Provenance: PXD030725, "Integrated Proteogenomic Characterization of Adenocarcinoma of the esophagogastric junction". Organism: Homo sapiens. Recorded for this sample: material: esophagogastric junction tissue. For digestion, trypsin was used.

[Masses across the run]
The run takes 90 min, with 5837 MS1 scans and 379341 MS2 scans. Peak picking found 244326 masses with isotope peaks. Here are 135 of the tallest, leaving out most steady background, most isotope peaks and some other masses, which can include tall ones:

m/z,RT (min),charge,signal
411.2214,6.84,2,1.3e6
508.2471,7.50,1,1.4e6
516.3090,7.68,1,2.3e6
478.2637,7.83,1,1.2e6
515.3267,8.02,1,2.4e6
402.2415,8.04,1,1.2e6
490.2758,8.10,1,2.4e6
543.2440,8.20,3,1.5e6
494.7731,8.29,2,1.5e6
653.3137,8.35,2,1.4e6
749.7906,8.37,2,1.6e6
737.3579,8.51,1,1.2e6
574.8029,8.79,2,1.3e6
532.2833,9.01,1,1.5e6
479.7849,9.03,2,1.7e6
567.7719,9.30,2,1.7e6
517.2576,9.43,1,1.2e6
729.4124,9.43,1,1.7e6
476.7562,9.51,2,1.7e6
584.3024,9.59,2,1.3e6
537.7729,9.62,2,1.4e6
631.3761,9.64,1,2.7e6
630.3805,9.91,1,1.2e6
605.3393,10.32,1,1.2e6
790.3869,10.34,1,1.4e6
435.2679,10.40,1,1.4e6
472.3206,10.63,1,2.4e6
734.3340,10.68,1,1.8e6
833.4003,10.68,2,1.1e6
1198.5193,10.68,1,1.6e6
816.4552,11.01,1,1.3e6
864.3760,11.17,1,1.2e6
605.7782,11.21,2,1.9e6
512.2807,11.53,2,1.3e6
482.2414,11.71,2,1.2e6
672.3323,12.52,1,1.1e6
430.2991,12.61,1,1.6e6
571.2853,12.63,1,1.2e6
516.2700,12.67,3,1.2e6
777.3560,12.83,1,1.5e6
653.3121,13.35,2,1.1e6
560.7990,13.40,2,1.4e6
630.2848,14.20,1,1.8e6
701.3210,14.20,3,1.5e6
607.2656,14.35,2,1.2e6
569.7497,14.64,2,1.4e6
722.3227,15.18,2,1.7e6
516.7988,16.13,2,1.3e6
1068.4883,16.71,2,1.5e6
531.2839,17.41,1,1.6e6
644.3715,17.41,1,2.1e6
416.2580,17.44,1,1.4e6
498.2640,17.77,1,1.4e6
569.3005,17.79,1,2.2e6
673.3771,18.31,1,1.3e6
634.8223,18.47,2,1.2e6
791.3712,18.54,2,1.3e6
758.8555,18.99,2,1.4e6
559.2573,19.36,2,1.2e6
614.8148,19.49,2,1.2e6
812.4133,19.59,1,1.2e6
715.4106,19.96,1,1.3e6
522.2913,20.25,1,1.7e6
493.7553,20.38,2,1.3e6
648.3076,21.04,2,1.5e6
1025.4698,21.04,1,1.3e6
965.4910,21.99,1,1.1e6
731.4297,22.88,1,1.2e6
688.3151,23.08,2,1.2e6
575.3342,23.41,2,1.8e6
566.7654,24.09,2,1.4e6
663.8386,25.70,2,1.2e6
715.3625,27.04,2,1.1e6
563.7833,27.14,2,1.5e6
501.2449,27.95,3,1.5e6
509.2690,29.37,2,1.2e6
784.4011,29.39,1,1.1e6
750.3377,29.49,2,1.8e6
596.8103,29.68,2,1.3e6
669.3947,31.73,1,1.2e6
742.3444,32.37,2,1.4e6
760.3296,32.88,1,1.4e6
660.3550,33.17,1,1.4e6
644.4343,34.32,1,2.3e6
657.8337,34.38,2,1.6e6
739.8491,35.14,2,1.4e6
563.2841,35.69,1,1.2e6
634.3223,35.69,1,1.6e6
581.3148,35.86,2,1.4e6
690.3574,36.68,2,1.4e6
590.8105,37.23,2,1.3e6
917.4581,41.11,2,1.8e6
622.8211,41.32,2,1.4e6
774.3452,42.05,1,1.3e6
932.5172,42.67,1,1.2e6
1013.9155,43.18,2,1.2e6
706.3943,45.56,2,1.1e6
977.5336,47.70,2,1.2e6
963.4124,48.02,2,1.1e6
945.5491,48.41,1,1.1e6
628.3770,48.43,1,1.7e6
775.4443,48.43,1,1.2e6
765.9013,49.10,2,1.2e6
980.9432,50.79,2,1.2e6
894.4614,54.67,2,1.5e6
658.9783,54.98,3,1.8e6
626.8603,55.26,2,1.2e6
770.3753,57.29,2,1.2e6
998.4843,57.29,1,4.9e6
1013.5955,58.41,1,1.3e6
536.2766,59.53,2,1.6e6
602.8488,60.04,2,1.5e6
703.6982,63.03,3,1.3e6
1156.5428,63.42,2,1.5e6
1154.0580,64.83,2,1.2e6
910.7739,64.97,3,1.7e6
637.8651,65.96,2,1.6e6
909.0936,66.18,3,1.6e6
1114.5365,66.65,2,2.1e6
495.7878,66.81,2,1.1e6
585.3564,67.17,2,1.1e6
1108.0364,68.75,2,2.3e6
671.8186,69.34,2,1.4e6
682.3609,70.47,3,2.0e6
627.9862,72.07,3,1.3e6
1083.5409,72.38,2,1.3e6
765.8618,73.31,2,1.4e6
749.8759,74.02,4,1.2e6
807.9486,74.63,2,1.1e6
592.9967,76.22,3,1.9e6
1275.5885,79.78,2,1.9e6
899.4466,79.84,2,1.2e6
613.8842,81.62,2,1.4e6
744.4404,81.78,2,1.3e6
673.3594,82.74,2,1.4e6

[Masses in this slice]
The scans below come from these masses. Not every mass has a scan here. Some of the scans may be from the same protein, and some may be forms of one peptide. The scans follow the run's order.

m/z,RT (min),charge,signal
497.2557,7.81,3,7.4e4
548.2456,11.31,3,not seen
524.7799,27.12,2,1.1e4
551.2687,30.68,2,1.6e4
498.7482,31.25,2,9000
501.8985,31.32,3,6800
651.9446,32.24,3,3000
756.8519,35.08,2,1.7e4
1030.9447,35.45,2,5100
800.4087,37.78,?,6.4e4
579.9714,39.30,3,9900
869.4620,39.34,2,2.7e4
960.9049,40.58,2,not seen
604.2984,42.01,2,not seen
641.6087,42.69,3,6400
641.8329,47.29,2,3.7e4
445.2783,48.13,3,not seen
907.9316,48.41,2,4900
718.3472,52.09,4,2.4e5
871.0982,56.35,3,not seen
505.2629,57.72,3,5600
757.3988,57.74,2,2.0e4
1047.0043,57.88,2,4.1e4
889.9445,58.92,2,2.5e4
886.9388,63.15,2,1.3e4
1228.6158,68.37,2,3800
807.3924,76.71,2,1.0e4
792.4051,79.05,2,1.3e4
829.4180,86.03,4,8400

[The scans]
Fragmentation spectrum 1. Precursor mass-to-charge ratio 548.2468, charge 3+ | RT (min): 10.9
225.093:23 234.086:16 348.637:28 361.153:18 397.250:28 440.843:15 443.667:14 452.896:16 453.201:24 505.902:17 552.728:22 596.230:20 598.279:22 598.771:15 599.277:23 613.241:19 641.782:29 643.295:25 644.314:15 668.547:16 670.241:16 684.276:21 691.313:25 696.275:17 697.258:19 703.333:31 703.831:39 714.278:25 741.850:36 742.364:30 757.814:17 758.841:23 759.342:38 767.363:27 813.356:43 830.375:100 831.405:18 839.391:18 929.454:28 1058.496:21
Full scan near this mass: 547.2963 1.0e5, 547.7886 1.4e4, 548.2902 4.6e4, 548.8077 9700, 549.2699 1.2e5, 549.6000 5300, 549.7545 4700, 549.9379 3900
Best hit: C(+57.02)TVSHEVADC(+57.02)SHLK - confident
Identified fragments:
| m/z | ion |
|---|---|
| 348.637 | b6-H2O++ |
| 361.153 | b3+ |
| 397.250 | y3+ |
| 598.279 | y10++ |
| 644.314 | y5+ |
| 696.275 | b6-H2O+ |
| 714.278 | b6+ |
| 741.850 | y13++ |
| 759.342 | y6+ |
| 813.356 | b7+ |
| 830.375 | y7+ |
| 929.454 | y8+ |
| 1058.496 | y9+ |

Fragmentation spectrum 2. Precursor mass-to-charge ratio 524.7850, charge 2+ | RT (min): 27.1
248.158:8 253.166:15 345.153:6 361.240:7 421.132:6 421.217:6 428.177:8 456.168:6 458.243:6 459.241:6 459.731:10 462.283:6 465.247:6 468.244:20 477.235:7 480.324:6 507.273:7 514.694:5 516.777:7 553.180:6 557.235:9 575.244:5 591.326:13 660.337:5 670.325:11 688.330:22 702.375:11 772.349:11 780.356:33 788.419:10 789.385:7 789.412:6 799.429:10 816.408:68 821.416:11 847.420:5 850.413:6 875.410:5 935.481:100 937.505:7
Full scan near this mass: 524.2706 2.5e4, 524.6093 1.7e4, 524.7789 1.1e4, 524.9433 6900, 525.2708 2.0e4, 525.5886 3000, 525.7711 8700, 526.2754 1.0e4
Best hit: IFS(-18.01)QETLTK - probable
Identified fragments:
| m/z | ion |
|---|---|
| 248.158 | y2+ |
| 345.153 | internal-FS(-18.01)Q |
| 361.240 | y3+ |
| 428.177 | internal-S(-18.01)QET |
| 458.243 | b4+ |
| 459.241 | y8-H2O++ |
| 459.731 | y8-NH3++ |
| 462.283 | y4+ |
| 468.244 | y8++ |
| 591.326 | y5+ |
| 660.337 | a6+ |
| 670.325 | b6-H2O+ |
| 688.330 | b6+ |
| 702.375 | y6-NH3+ |
| 788.419 | y7+ |
| 935.481 | y8+ |

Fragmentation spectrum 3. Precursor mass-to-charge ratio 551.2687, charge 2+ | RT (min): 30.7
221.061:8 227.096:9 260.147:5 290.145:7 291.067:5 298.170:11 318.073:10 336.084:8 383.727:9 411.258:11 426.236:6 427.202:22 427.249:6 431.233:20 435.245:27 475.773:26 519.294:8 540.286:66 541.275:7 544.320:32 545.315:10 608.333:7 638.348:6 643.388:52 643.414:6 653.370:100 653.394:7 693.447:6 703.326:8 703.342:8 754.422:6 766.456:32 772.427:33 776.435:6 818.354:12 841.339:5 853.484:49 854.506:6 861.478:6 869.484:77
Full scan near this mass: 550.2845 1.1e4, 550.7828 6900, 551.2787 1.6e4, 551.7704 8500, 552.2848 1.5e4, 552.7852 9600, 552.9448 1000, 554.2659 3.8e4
Best hit: C(+47.98)PSIILHDR - probable
Identified fragments:
| m/z | ion |
|---|---|
| 221.061 | a2+ |
| 290.145 | y2+ |
| 318.073 | b3-H2O+ |
| 336.084 | b3+ |
| 383.727 | y6++ |
| 411.258 | internal-PSII |
| 427.202 | y3+ |
| 427.249 | y7++ |
| 475.773 | y8++ |
| 540.286 | y4+ |
| 653.370 | y5+ |
| 766.456 | y6+ |
| 853.484 | y7+ |

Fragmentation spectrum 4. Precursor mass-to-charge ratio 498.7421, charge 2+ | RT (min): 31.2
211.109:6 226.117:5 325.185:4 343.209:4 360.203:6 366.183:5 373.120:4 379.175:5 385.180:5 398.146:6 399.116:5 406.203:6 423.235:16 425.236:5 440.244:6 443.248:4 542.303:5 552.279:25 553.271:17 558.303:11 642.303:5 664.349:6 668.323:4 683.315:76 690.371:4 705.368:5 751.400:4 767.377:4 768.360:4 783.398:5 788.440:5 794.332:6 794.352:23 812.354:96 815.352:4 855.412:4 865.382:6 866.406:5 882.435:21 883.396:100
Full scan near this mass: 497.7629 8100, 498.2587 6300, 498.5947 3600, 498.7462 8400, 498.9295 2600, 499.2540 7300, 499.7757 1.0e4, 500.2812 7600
Best hit: LAEMETFR - confident
Identified fragments:
| m/z | ion |
|---|---|
| 406.203 | y3-NH3+ |
| 423.235 | y3+ |
| 552.279 | y4+ |
| 683.315 | y5+ |
| 794.352 | y6-H2O+ |
| 812.354 | y6+ |
| 865.382 | y7-H2O+ |
| 883.396 | y7+ |

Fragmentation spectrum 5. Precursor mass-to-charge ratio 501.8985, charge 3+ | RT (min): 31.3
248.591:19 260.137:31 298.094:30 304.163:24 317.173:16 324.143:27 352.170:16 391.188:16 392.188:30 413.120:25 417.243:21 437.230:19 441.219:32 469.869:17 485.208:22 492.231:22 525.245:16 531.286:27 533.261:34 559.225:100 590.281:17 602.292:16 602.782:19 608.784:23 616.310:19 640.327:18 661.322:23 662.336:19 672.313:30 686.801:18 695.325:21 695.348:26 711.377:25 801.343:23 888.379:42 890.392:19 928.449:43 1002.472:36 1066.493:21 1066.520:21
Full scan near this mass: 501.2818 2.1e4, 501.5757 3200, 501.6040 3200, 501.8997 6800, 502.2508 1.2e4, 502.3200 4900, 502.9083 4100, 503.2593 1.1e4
Best hit: GT(-18.01)FSQLSELHC(+57.02)DK - unlikely
Identified fragments:
| m/z | ion |
|---|---|
| 260.137 | a3+ |
| 413.120 | internal-HC(+57.02)D |
| 485.208 | b5-H2O+ |
| 492.231 | y8-H2O++ |
| 533.261 | b10-NH3++ |
| 559.225 | y4+ |
| 608.784 | y10++ |
| 616.310 | b6+ |
| 672.313 | y5+ |
| 801.343 | y6+ |
| 888.379 | y7+ |
| 928.449 | b9-NH3+ |

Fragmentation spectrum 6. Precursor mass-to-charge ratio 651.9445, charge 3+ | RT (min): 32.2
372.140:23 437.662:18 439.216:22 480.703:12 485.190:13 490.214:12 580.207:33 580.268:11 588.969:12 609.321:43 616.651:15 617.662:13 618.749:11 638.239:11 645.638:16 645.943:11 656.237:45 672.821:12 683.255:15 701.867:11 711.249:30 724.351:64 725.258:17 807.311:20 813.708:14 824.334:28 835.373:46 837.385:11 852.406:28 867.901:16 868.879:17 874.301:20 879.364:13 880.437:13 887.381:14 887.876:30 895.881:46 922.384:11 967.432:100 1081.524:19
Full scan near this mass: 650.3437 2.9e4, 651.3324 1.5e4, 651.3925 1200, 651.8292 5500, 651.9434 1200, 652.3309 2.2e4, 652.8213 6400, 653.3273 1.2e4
Best hit: W(+31.99)NGHTDMIDQDGLYEK - unlikely
Identified fragments:
| m/z | ion |
|---|---|
| 372.140 | b6++ |
| 437.662 | b7++ |
| 439.216 | y3+ |
| 485.190 | b8-H2O++ |
| 609.321 | y5+ |
| 645.943 | parent-H2O+++ |
| 724.351 | y6+ |
| 725.258 | b6-H2O+ |
| 835.373 | y7-NH3+ |
| 852.406 | y7+ |
| 874.301 | b7+ |
| 967.432 | y8+ |

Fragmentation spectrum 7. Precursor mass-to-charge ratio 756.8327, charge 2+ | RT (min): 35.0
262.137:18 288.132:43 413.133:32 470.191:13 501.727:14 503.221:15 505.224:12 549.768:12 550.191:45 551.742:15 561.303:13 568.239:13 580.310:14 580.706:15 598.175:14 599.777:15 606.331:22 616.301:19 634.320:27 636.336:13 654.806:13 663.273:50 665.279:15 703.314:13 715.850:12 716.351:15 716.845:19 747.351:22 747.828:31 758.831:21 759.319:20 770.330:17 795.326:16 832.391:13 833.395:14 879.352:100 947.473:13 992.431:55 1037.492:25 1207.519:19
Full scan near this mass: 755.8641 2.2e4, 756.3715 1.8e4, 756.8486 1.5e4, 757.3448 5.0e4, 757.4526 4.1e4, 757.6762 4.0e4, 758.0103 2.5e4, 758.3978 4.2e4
Best hit: GTFSQLSELHC(+47.98)DK - probable
Identified fragments:
| m/z | ion |
|---|---|
| 262.137 | y2+ |
| 288.132 | b3-H2O+ |
| 413.133 | y3+ |
| 503.221 | b5-H2O+ |
| 550.191 | y4+ |
| 551.742 | y9-H2O++ |
| 616.301 | b6-H2O+ |
| 634.320 | b6+ |
| 663.273 | y5+ |
| 747.828 | parent-H2O++ |
| 832.391 | b8-H2O+ |
| 879.352 | y7+ |
| 992.431 | y8+ |
| 1207.519 | y10+ |

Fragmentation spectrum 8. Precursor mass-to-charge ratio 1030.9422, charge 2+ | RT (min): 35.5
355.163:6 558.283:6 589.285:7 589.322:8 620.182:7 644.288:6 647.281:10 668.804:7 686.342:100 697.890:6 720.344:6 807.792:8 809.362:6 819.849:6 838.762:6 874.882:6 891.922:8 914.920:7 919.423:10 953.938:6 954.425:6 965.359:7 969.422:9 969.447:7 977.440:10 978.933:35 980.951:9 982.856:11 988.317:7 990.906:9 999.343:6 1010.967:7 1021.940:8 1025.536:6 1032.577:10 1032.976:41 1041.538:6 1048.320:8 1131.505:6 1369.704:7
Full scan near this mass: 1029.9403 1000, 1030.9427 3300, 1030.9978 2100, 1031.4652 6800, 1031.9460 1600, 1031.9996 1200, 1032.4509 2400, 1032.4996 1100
Best hit: ILTEDDDEDDDVPEGVER - possible
Identified fragments:
| m/z | ion |
|---|---|
| 589.285 | y5+ |
| 686.342 | y6+ |
| 1021.940 | parent-H2O++ |

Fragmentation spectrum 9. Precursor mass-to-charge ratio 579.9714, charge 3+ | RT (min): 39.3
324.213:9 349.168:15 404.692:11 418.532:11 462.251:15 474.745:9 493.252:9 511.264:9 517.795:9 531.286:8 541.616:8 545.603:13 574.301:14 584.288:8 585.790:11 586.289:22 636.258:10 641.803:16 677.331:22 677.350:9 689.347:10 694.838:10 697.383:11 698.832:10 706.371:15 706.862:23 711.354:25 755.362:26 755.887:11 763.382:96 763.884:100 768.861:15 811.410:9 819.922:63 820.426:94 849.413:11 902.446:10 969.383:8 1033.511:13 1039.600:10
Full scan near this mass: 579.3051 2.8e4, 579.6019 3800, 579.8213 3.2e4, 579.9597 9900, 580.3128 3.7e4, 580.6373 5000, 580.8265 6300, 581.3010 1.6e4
Best hit: VLNLQHNELSQLSDK - confident
Identified fragments:
| m/z | ion |
|---|---|
| 349.168 | y3+ |
| 462.251 | y4+ |
| 474.745 | b8++ |
| 493.252 | internal-NLQH |
| 531.286 | b9++ |
| 574.301 | parent-NH3+++ |
| 585.790 | y10++ |
| 677.350 | y6+ |
| 706.371 | y12++ |
| 763.382 | y13++ |
| 763.884 | y13++ isotope |
| 811.410 | y14-NH3++ |
| 819.922 | y14++ |
| 820.426 | y14++ isotope |
| 902.446 | y8-NH3+ |
| 1033.511 | y9+ |

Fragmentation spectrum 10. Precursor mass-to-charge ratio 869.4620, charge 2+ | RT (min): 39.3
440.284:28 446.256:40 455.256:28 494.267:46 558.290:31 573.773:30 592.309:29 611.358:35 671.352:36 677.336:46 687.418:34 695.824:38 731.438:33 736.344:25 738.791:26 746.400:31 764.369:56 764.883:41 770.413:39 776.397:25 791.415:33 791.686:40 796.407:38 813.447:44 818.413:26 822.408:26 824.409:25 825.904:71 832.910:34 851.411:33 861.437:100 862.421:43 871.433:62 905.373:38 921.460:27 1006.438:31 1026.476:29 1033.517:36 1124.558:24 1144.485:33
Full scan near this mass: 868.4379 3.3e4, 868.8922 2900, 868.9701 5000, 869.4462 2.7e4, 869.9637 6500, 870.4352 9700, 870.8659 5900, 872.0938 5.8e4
Best hit: VLNLQHNELSQLSDK - probable
Identified fragments:
| m/z | ion |
|---|---|
| 440.284 | b4+ |
| 677.336 | y6+ |
| 796.407 | b14++ |
| 1033.517 | y9+ |

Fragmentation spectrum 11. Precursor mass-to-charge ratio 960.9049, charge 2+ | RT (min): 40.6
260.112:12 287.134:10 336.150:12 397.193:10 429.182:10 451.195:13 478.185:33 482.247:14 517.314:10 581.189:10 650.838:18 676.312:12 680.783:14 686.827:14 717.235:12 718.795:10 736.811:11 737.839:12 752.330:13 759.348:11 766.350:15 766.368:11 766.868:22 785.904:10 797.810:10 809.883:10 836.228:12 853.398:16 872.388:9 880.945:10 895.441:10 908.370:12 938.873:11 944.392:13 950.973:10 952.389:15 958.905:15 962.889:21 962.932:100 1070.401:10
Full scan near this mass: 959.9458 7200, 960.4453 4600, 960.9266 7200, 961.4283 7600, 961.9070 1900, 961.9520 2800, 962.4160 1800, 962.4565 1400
Best hit: no reliable match

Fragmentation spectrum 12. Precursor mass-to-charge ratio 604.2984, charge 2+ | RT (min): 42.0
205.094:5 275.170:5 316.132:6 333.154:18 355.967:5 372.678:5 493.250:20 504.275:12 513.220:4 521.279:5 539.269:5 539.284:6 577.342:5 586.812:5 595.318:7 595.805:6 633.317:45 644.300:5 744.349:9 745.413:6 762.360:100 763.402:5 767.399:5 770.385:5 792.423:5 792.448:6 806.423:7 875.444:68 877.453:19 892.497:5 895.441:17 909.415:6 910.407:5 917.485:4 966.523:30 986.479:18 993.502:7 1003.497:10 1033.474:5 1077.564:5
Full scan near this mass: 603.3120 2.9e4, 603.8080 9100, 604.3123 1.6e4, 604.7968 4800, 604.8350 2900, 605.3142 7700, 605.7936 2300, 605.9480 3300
Best hit: GKM(+15.99)ETLEIDR - possible
Identified fragments:
| m/z | ion |
|---|---|
| 316.132 | b3-NH3+ |
| 333.154 | b3+ |
| 875.444 | y7+ |
| 1033.474 | b9+ |

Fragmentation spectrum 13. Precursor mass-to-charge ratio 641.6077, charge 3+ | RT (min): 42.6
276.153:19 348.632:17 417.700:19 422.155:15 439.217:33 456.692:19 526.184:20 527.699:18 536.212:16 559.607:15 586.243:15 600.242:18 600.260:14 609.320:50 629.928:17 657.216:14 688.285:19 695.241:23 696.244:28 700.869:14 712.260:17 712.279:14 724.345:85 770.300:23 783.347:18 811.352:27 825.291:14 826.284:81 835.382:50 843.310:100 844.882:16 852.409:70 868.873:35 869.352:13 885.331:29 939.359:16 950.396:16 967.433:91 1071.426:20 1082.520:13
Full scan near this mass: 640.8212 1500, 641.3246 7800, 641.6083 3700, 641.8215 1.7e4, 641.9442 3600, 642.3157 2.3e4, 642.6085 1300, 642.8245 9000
Best hit: WN(+0.98)GHTDMIDQDGLYEK - probable
Identified fragments:
| m/z | ion |
|---|---|
| 276.153 | y2+ |
| 417.700 | y7-H2O++ |
| 422.155 | b7++ |
| 439.217 | y3+ |
| 527.699 | b9-NH3++ |
| 536.212 | b9++ |
| 600.242 | b10++ |
| 609.320 | y5+ |
| 695.241 | b6-NH3+ |
| 712.260 | b6+ |
| 724.345 | y6+ |
| 811.352 | y14++ |
| 825.291 | b7-H2O+ |
| 826.284 | b7-NH3+ |
| 835.382 | y7-NH3+ |
| 843.310 | b7+ |
| 852.409 | y7+ |
| 868.873 | y15++ |
| 939.359 | b8-NH3+ |
| 950.396 | y8-NH3+ |
| 967.433 | y8+ |
| 1071.426 | b9+ |

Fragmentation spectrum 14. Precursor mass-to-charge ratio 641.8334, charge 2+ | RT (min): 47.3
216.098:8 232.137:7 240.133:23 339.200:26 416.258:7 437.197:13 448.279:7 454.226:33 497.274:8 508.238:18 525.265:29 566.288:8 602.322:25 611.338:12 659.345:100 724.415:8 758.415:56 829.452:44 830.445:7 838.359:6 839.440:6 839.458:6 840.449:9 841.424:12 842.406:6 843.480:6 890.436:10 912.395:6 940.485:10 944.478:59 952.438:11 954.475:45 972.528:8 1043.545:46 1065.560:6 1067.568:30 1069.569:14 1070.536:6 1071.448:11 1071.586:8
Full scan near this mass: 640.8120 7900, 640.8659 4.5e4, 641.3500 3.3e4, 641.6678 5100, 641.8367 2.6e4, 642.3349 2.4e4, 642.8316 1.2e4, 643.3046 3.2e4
Best hit: (+26.02)-VNVDAVGGEALGR - likely
Identified fragments:
| m/z | ion |
|---|---|
| 232.137 | y2+ |
| 240.133 | b2+ |
| 339.200 | b3+ |
| 416.258 | y4+ |
| 437.197 | b4-NH3+ |
| 454.226 | b4+ |
| 508.238 | b5-NH3+ |
| 525.265 | b5+ |
| 602.322 | y6+ |
| 659.345 | y7+ |
| 758.415 | y8+ |
| 829.452 | y9+ |
| 944.478 | y10+ |
| 1043.545 | y11+ |

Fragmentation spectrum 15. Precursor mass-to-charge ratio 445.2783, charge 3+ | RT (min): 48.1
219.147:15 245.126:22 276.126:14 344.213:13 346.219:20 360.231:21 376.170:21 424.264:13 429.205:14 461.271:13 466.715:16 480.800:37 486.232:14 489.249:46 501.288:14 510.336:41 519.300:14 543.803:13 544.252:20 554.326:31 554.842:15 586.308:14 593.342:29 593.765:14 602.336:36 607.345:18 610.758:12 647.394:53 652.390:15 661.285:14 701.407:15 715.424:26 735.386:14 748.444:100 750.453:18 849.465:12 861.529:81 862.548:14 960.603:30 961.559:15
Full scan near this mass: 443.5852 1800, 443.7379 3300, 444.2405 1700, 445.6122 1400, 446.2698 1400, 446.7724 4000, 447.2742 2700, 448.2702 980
Best hit: IIFVITHHLLK - confident
Identified fragments:
| m/z | ion |
|---|---|
| 376.170 | internal-THH |
| 461.271 | internal-FVIT |
| 480.800 | y8++ |
| 501.288 | internal-HHLL |
| 510.336 | y4+ |
| 554.326 | y9++ |
| 647.394 | y5+ |
| 748.444 | y6+ |
| 861.529 | y7+ |
| 960.603 | y8+ |
| 961.559 | b8+ |

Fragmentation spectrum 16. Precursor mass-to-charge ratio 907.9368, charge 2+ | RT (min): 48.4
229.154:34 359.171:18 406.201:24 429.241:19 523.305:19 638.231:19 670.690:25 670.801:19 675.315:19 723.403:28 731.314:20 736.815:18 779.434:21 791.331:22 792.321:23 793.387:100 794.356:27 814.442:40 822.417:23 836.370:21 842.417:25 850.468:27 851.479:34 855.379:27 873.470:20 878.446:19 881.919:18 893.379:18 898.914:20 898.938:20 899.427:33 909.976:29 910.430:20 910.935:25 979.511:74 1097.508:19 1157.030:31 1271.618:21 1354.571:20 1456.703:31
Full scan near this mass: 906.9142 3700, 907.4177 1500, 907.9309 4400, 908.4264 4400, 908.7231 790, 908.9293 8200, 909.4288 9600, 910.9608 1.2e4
Best hit: MVQGQEYEAGGSVIHPL - probable
Identified fragments:
| m/z | ion |
|---|---|
| 229.154 | y2+ |
| 359.171 | b3+ |
| 779.434 | y8+ |
| 836.370 | b7+ |
| 842.417 | y16++ |
| 850.468 | y9+ |
| 898.938 | parent-H2O++ |
| 899.427 | parent-NH3++ |
| 979.511 | y10+ |
| 1271.618 | y12+ |
| 1456.703 | y14+ |

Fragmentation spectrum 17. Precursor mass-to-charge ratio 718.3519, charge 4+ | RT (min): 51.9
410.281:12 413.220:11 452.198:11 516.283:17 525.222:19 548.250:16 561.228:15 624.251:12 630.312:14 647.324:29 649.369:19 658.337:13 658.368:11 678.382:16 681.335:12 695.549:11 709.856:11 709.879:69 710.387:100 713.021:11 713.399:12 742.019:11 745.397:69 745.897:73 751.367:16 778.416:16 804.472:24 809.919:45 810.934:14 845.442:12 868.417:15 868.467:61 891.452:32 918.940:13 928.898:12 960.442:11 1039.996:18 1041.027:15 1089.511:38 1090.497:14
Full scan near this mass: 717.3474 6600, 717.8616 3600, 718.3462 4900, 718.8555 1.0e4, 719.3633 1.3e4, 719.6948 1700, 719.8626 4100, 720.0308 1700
Best hit: LATMMVQGQEYEAGGSVIHPLNLHM(+15.99)K - probable
Identified fragments:
| m/z | ion |
|---|---|
| 548.250 | b5+ |
| 647.324 | b6+ |
| 658.337 | y5+ |
| 709.879 | y13++ |
| 710.387 | y13++ isotope |
| 713.399 | y14-CH4SO++ |
| 742.019 | y20+++ |
| 745.397 | y14++ |
| 745.897 | y14++ isotope |
| 804.472 | y7-CH4SO+ |
| 809.919 | y15++ |
| 868.467 | y7+ |
| 891.452 | y16++ |
| 1039.996 | y19-NH3++ |
| 1089.511 | b10+ |

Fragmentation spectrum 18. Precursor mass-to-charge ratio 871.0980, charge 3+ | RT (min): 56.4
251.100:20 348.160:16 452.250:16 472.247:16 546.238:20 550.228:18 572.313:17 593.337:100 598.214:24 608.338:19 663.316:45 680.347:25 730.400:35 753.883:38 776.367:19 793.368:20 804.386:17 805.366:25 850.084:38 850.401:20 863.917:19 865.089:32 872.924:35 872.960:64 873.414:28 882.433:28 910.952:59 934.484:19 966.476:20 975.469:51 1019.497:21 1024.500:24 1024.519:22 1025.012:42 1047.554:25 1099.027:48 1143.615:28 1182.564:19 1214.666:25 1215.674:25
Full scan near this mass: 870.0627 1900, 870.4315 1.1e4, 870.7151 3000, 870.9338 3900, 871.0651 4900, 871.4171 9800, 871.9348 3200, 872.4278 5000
Best hit: LATMM(+15.99)VQGQEYEAGGSVIHPLNLH - possible; or LATM(+15.99)MVQGQEYEAGGSVIHPLNLH - unlikely
Identified fragments (top candidate):
| m/z | ion |
|---|---|
| 546.238 | b5-H2O+ |
| 572.313 | y11++ |
| 593.337 | y5+ |
| 663.316 | b6+ |
| 730.400 | y6+ |
| 753.883 | y14++ |
| 865.089 | parent-H2O+++ |
| 882.433 | y16++ |
| 910.952 | y17++ |
| 1024.519 | y19++ |
| 1025.012 | y19++ isotope |
| 1143.615 | y11+ |
| 1214.666 | y12+ |
| 1215.674 | y12+ isotope |

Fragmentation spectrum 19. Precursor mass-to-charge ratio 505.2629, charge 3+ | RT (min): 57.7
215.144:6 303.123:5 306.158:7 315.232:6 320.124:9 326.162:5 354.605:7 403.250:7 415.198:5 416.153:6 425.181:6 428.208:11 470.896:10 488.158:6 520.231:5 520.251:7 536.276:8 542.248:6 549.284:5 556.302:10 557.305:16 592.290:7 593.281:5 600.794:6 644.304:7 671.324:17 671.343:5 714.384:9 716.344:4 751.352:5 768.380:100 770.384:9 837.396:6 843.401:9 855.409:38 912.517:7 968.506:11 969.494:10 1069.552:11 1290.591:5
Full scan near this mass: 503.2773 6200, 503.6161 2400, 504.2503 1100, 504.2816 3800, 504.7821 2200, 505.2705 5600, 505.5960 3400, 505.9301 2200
Best hit: LLSMTLSPDLHMR - confident
Identified fragments:
| m/z | ion |
|---|---|
| 306.158 | y2+ |
| 320.124 | internal-SMT |
| 428.208 | y7++ |
| 556.302 | y4+ |
| 592.290 | y10-NH3++ |
| 600.794 | y10++ |
| 644.304 | y11++ |
| 671.324 | y5+ |
| 751.352 | y6-NH3+ |
| 768.380 | y6+ |
| 837.396 | y7-H2O+ |
| 855.409 | y7+ |
| 968.506 | y8+ |
| 1069.552 | y9+ |

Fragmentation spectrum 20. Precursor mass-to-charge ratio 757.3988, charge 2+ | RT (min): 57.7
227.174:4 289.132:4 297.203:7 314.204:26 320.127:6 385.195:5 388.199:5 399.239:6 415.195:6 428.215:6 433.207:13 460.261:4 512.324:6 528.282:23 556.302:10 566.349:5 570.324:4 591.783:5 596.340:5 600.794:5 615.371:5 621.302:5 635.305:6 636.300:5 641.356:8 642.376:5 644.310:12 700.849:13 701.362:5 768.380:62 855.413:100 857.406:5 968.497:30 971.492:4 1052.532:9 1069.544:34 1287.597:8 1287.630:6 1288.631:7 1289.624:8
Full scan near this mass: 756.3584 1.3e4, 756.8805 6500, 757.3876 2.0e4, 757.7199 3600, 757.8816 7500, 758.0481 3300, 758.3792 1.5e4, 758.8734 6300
Same neutral mass as scan 19, in a different charge state and at about the same time. Shared peaks include scan 19's y4+, y6+, y7+, y7++, y8+, y9+, y10++ and y11++.
Best hit: LLSMTLSPDLHMR - confident
Identified fragments:
| m/z | ion |
|---|---|
| 227.174 | b2+ |
| 289.132 | y2-NH3+ |
| 314.204 | b3+ |
| 320.127 | internal-SMT |
| 428.215 | y7++ |
| 528.282 | b5-H2O+ |
| 556.302 | y4+ |
| 591.783 | y10-H2O++ |
| 600.794 | y10++ |
| 635.305 | y11-H2O++ |
| 644.310 | y11++ |
| 700.849 | y12++ |
| 768.380 | y6+ |
| 855.413 | y7+ |
| 968.497 | y8+ |
| 1069.544 | y9+ |

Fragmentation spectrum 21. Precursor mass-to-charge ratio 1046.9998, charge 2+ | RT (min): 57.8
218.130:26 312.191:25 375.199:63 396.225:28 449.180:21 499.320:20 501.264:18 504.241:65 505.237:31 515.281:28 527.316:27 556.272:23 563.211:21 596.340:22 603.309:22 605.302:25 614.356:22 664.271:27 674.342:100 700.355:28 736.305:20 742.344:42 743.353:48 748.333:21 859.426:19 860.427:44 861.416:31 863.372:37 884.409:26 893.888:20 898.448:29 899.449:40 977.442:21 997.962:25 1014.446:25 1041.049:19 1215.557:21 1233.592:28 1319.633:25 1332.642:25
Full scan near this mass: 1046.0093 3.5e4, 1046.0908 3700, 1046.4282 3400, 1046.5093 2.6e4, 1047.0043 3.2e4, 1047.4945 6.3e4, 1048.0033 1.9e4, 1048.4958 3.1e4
Best hit: VGAVSLSC(+57.02)SDSGLWAVEGGNK - probable
Identified fragments:
| m/z | ion |
|---|---|
| 375.199 | y4+ |
| 396.225 | b5-H2O+ |
| 504.241 | y5+ |
| 527.316 | b6+ |
| 596.340 | b7-H2O+ |
| 603.309 | y6+ |
| 614.356 | b7+ |
| 674.342 | y7+ |
| 860.427 | y8+ |
| 861.416 | b9+ |
| 1215.557 | b13-H2O+ |
| 1233.592 | b13+ |
| 1319.633 | y13+ |

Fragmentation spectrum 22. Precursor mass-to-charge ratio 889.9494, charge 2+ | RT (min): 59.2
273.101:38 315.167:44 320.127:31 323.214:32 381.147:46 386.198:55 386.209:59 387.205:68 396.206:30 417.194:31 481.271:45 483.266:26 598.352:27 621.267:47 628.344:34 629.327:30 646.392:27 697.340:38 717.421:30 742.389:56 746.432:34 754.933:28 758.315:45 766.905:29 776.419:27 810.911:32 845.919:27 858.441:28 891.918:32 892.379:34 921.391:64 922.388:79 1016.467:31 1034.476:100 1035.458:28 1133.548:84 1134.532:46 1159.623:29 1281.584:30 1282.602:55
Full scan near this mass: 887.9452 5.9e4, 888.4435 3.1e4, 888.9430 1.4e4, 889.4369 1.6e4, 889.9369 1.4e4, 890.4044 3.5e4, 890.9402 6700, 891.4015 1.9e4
Best hit: ASNLIFVLYHC(+57.02)ENAK - confident
Identified fragments:
| m/z | ion |
|---|---|
| 315.167 | y3-NH3+ |
| 386.209 | b4+ |
| 481.271 | b5-H2O+ |
| 621.267 | y5+ |
| 628.344 | b6-H2O+ |
| 629.327 | b6-NH3+ |
| 697.340 | y11++ |
| 758.315 | y6+ |
| 810.911 | y13++ |
| 845.919 | y14-NH3++ |
| 921.391 | y7+ |
| 1016.467 | y8-H2O+ |
| 1034.476 | y8+ |
| 1133.548 | y9+ |

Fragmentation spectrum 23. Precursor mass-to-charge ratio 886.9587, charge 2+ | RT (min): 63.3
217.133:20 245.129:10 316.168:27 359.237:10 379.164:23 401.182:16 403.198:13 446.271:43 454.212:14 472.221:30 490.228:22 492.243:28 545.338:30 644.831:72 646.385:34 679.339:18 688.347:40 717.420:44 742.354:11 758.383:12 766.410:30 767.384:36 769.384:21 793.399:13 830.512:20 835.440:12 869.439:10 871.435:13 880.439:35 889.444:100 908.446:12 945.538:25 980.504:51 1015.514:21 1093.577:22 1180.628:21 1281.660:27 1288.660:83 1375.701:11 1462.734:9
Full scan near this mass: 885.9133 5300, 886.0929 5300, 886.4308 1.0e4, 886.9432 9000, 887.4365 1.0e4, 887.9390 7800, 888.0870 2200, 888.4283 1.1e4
Best hit: YSQLTSLDVGFNTISK - probable
Identified fragments:
| m/z | ion |
|---|---|
| 379.164 | b3+ |
| 492.243 | b4+ |
| 766.410 | y7+ |
| 793.399 | b7+ |
| 880.439 | a8+ |
| 908.446 | b8+ |
| 980.504 | y9+ |
| 1093.577 | y10+ |
| 1180.628 | y11+ |
| 1281.660 | y12+ |

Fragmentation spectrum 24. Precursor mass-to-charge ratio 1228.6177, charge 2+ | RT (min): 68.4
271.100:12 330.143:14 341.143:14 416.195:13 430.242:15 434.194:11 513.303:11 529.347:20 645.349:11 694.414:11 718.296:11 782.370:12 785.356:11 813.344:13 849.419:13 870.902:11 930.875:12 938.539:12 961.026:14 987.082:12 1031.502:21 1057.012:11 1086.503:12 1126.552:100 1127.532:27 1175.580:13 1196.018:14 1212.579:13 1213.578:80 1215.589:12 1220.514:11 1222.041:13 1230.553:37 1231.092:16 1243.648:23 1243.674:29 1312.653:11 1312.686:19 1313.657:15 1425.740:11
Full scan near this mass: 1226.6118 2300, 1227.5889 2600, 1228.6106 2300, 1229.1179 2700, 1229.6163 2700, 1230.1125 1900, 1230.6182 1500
Best hit: INVAMIC(+57.02)QTLVSPPEGNQEISR - possible
Identified fragments:
| m/z | ion |
|---|---|
| 416.195 | internal-NVAM |
| 1031.502 | b9+ |
| 1057.012 | y19-NH3++ |
| 1126.552 | y10+ |
| 1213.578 | y11+ |
| 1243.648 | b11+ |
| 1312.653 | y12+ |
| 1312.686 | b12-H2O+ |
| 1313.657 | b12-NH3+ |
| 1425.740 | y13+ |

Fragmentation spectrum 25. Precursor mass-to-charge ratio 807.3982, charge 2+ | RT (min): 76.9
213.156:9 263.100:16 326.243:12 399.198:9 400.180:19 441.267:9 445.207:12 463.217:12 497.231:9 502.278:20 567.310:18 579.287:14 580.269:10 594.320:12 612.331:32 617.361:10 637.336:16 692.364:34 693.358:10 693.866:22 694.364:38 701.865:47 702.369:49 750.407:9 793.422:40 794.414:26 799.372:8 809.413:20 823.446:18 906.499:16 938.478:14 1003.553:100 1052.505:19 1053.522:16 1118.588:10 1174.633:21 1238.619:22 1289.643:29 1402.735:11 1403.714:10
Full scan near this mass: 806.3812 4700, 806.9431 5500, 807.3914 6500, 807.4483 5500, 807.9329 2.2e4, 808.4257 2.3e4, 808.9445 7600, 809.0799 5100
Best hit: FDISVNDSVWYLR - confident
Identified fragments:
| m/z | ion |
|---|---|
| 263.100 | b2+ |
| 445.207 | b4-H2O+ |
| 463.217 | b4+ |
| 637.336 | y4+ |
| 823.446 | y6+ |
| 938.478 | y7+ |
| 1052.505 | y8+ |
| 1238.619 | y10+ |

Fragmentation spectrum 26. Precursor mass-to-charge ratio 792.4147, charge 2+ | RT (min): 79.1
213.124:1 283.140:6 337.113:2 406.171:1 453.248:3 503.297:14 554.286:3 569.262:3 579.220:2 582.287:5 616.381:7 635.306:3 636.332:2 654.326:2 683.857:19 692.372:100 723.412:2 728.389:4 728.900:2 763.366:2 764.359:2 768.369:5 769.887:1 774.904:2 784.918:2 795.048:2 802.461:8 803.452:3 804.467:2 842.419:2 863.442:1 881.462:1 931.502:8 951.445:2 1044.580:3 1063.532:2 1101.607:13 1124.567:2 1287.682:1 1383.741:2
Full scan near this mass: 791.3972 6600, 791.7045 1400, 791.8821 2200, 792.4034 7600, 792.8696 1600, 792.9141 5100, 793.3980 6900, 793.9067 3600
Best hit: QAPRAAPAAPLSYDR - probable
Identified fragments:
| m/z | ion |
|---|---|
| 453.248 | b4+ |
| 635.306 | y5-H2O+ |
| 683.857 | y13-H2O++ |
| 692.372 | b7+ |
| 728.389 | y14++ |
| 931.502 | b10+ |
| 1044.580 | b11+ |
| 1287.682 | y12+ |

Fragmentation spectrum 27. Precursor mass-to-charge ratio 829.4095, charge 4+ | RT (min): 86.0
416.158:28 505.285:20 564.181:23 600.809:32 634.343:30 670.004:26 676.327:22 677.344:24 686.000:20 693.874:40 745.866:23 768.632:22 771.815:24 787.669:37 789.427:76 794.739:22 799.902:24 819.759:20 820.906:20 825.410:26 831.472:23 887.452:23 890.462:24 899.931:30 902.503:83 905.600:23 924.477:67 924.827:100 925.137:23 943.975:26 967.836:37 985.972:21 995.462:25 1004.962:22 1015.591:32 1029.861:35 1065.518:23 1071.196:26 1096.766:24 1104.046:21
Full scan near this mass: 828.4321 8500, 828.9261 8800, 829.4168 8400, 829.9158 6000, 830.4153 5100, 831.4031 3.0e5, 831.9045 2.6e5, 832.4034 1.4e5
Best hit: NDWETTIENFHVVETLADNAIIIYQTHK - possible
Identified fragments:
| m/z | ion |
|---|---|
| 416.158 | b3+ |
| 693.874 | y12++ |
| 789.427 | y6+ |
| 890.462 | y23+++ |
| 902.503 | y7+ |
| 1015.591 | y8+ |

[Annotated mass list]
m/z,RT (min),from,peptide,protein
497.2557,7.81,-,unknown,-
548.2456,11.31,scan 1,C(+57.02)TVSHEVADC(+57.02)SHLK,TLR3
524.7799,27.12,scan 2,IFS(-18.01)QETLTK,PCYOX1
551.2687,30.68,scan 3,C(+47.98)PSIILHDR,PCYOX1
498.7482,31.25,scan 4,LAEMETFR,CERT1
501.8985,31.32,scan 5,GT(-18.01)FSQLSELHC(+57.02)DK (only a guess),"HBD (or a close relative), if the peptide is right"
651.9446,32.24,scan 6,W(+31.99)NGHTDMIDQDGLYEK (only a guess),"PCYOX1, if the peptide is right"
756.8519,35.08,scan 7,GTFSQLSELHC(+47.98)DK,HBD (or a close relative)
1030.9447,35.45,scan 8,ILTEDDDEDDDVPEGVER (uncertain),"TBCD, if the peptide is right"
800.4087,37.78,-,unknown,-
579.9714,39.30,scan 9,VLNLQHNELSQLSDK,TLR3
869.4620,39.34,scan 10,VLNLQHNELSQLSDK,TLR3
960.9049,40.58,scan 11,unknown,-
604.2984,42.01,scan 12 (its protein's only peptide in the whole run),GKM(+15.99)ETLEIDR (uncertain),"TEKT2, if the peptide is right (rests on one peptide)"
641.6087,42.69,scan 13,WN(+0.98)GHTDMIDQDGLYEK,PCYOX1
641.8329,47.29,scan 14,(+26.02)-VNVDAVGGEALGR (uncertain),"HBD (or a close relative), if the peptide is right"
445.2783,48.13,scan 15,IIFVITHHLLK,TLR3
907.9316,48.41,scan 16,MVQGQEYEAGGSVIHPL,PCYOX1
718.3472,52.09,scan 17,LATMMVQGQEYEAGGSVIHPLNLHM(+15.99)K,PCYOX1
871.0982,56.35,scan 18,LATMM(+15.99)VQGQEYEAGGSVIHPLNLH (site uncertain),PCYOX1
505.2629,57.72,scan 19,LLSMTLSPDLHMR,TBCD
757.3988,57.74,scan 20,LLSMTLSPDLHMR,TBCD
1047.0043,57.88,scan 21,VGAVSLSC(+57.02)SDSGLWAVEGGNK,PCYOX1
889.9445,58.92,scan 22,ASNLIFVLYHC(+57.02)ENAK,MINPP1
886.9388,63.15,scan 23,YSQLTSLDVGFNTISK,TLR3
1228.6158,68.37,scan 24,INVAMIC(+57.02)QTLVSPPEGNQEISR (uncertain),"CERT1, if the peptide is right"
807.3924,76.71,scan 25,FDISVNDSVWYLR,CERT1
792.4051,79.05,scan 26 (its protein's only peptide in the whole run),QAPRAAPAAPLSYDR,LYPD1 (rests on one peptide)
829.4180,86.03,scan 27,NDWETTIENFHVVETLADNAIIIYQTHK (uncertain),"CERT1, if the peptide is right"

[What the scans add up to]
- Scans 1, 9, 10, 15 and 23: 4 peptides of Toll-like receptor 3 (TLR3, O15455). These scans cover residues 28-41, 74-89, 103-117 and 813-823 of its 904 residues.
- Scans 2, 3, 13, 16, 17, 18 and 21: 7 peptides of Prenylcysteine oxidase 1 (PCYOX1, Q9UHG3). These scans cover residues 75-100, 235-255, 407-415, 445-453 and 485-500 of its 505 residues. Scan 6 may belong here too.
- Scans 4 and 25: 2 peptides of Ceramide transfer protein (CERT1, Q9Y5P4). These scans cover residues 86-98 and 161-168 of its 624 residues. Scans 24 and 27 may belong here too.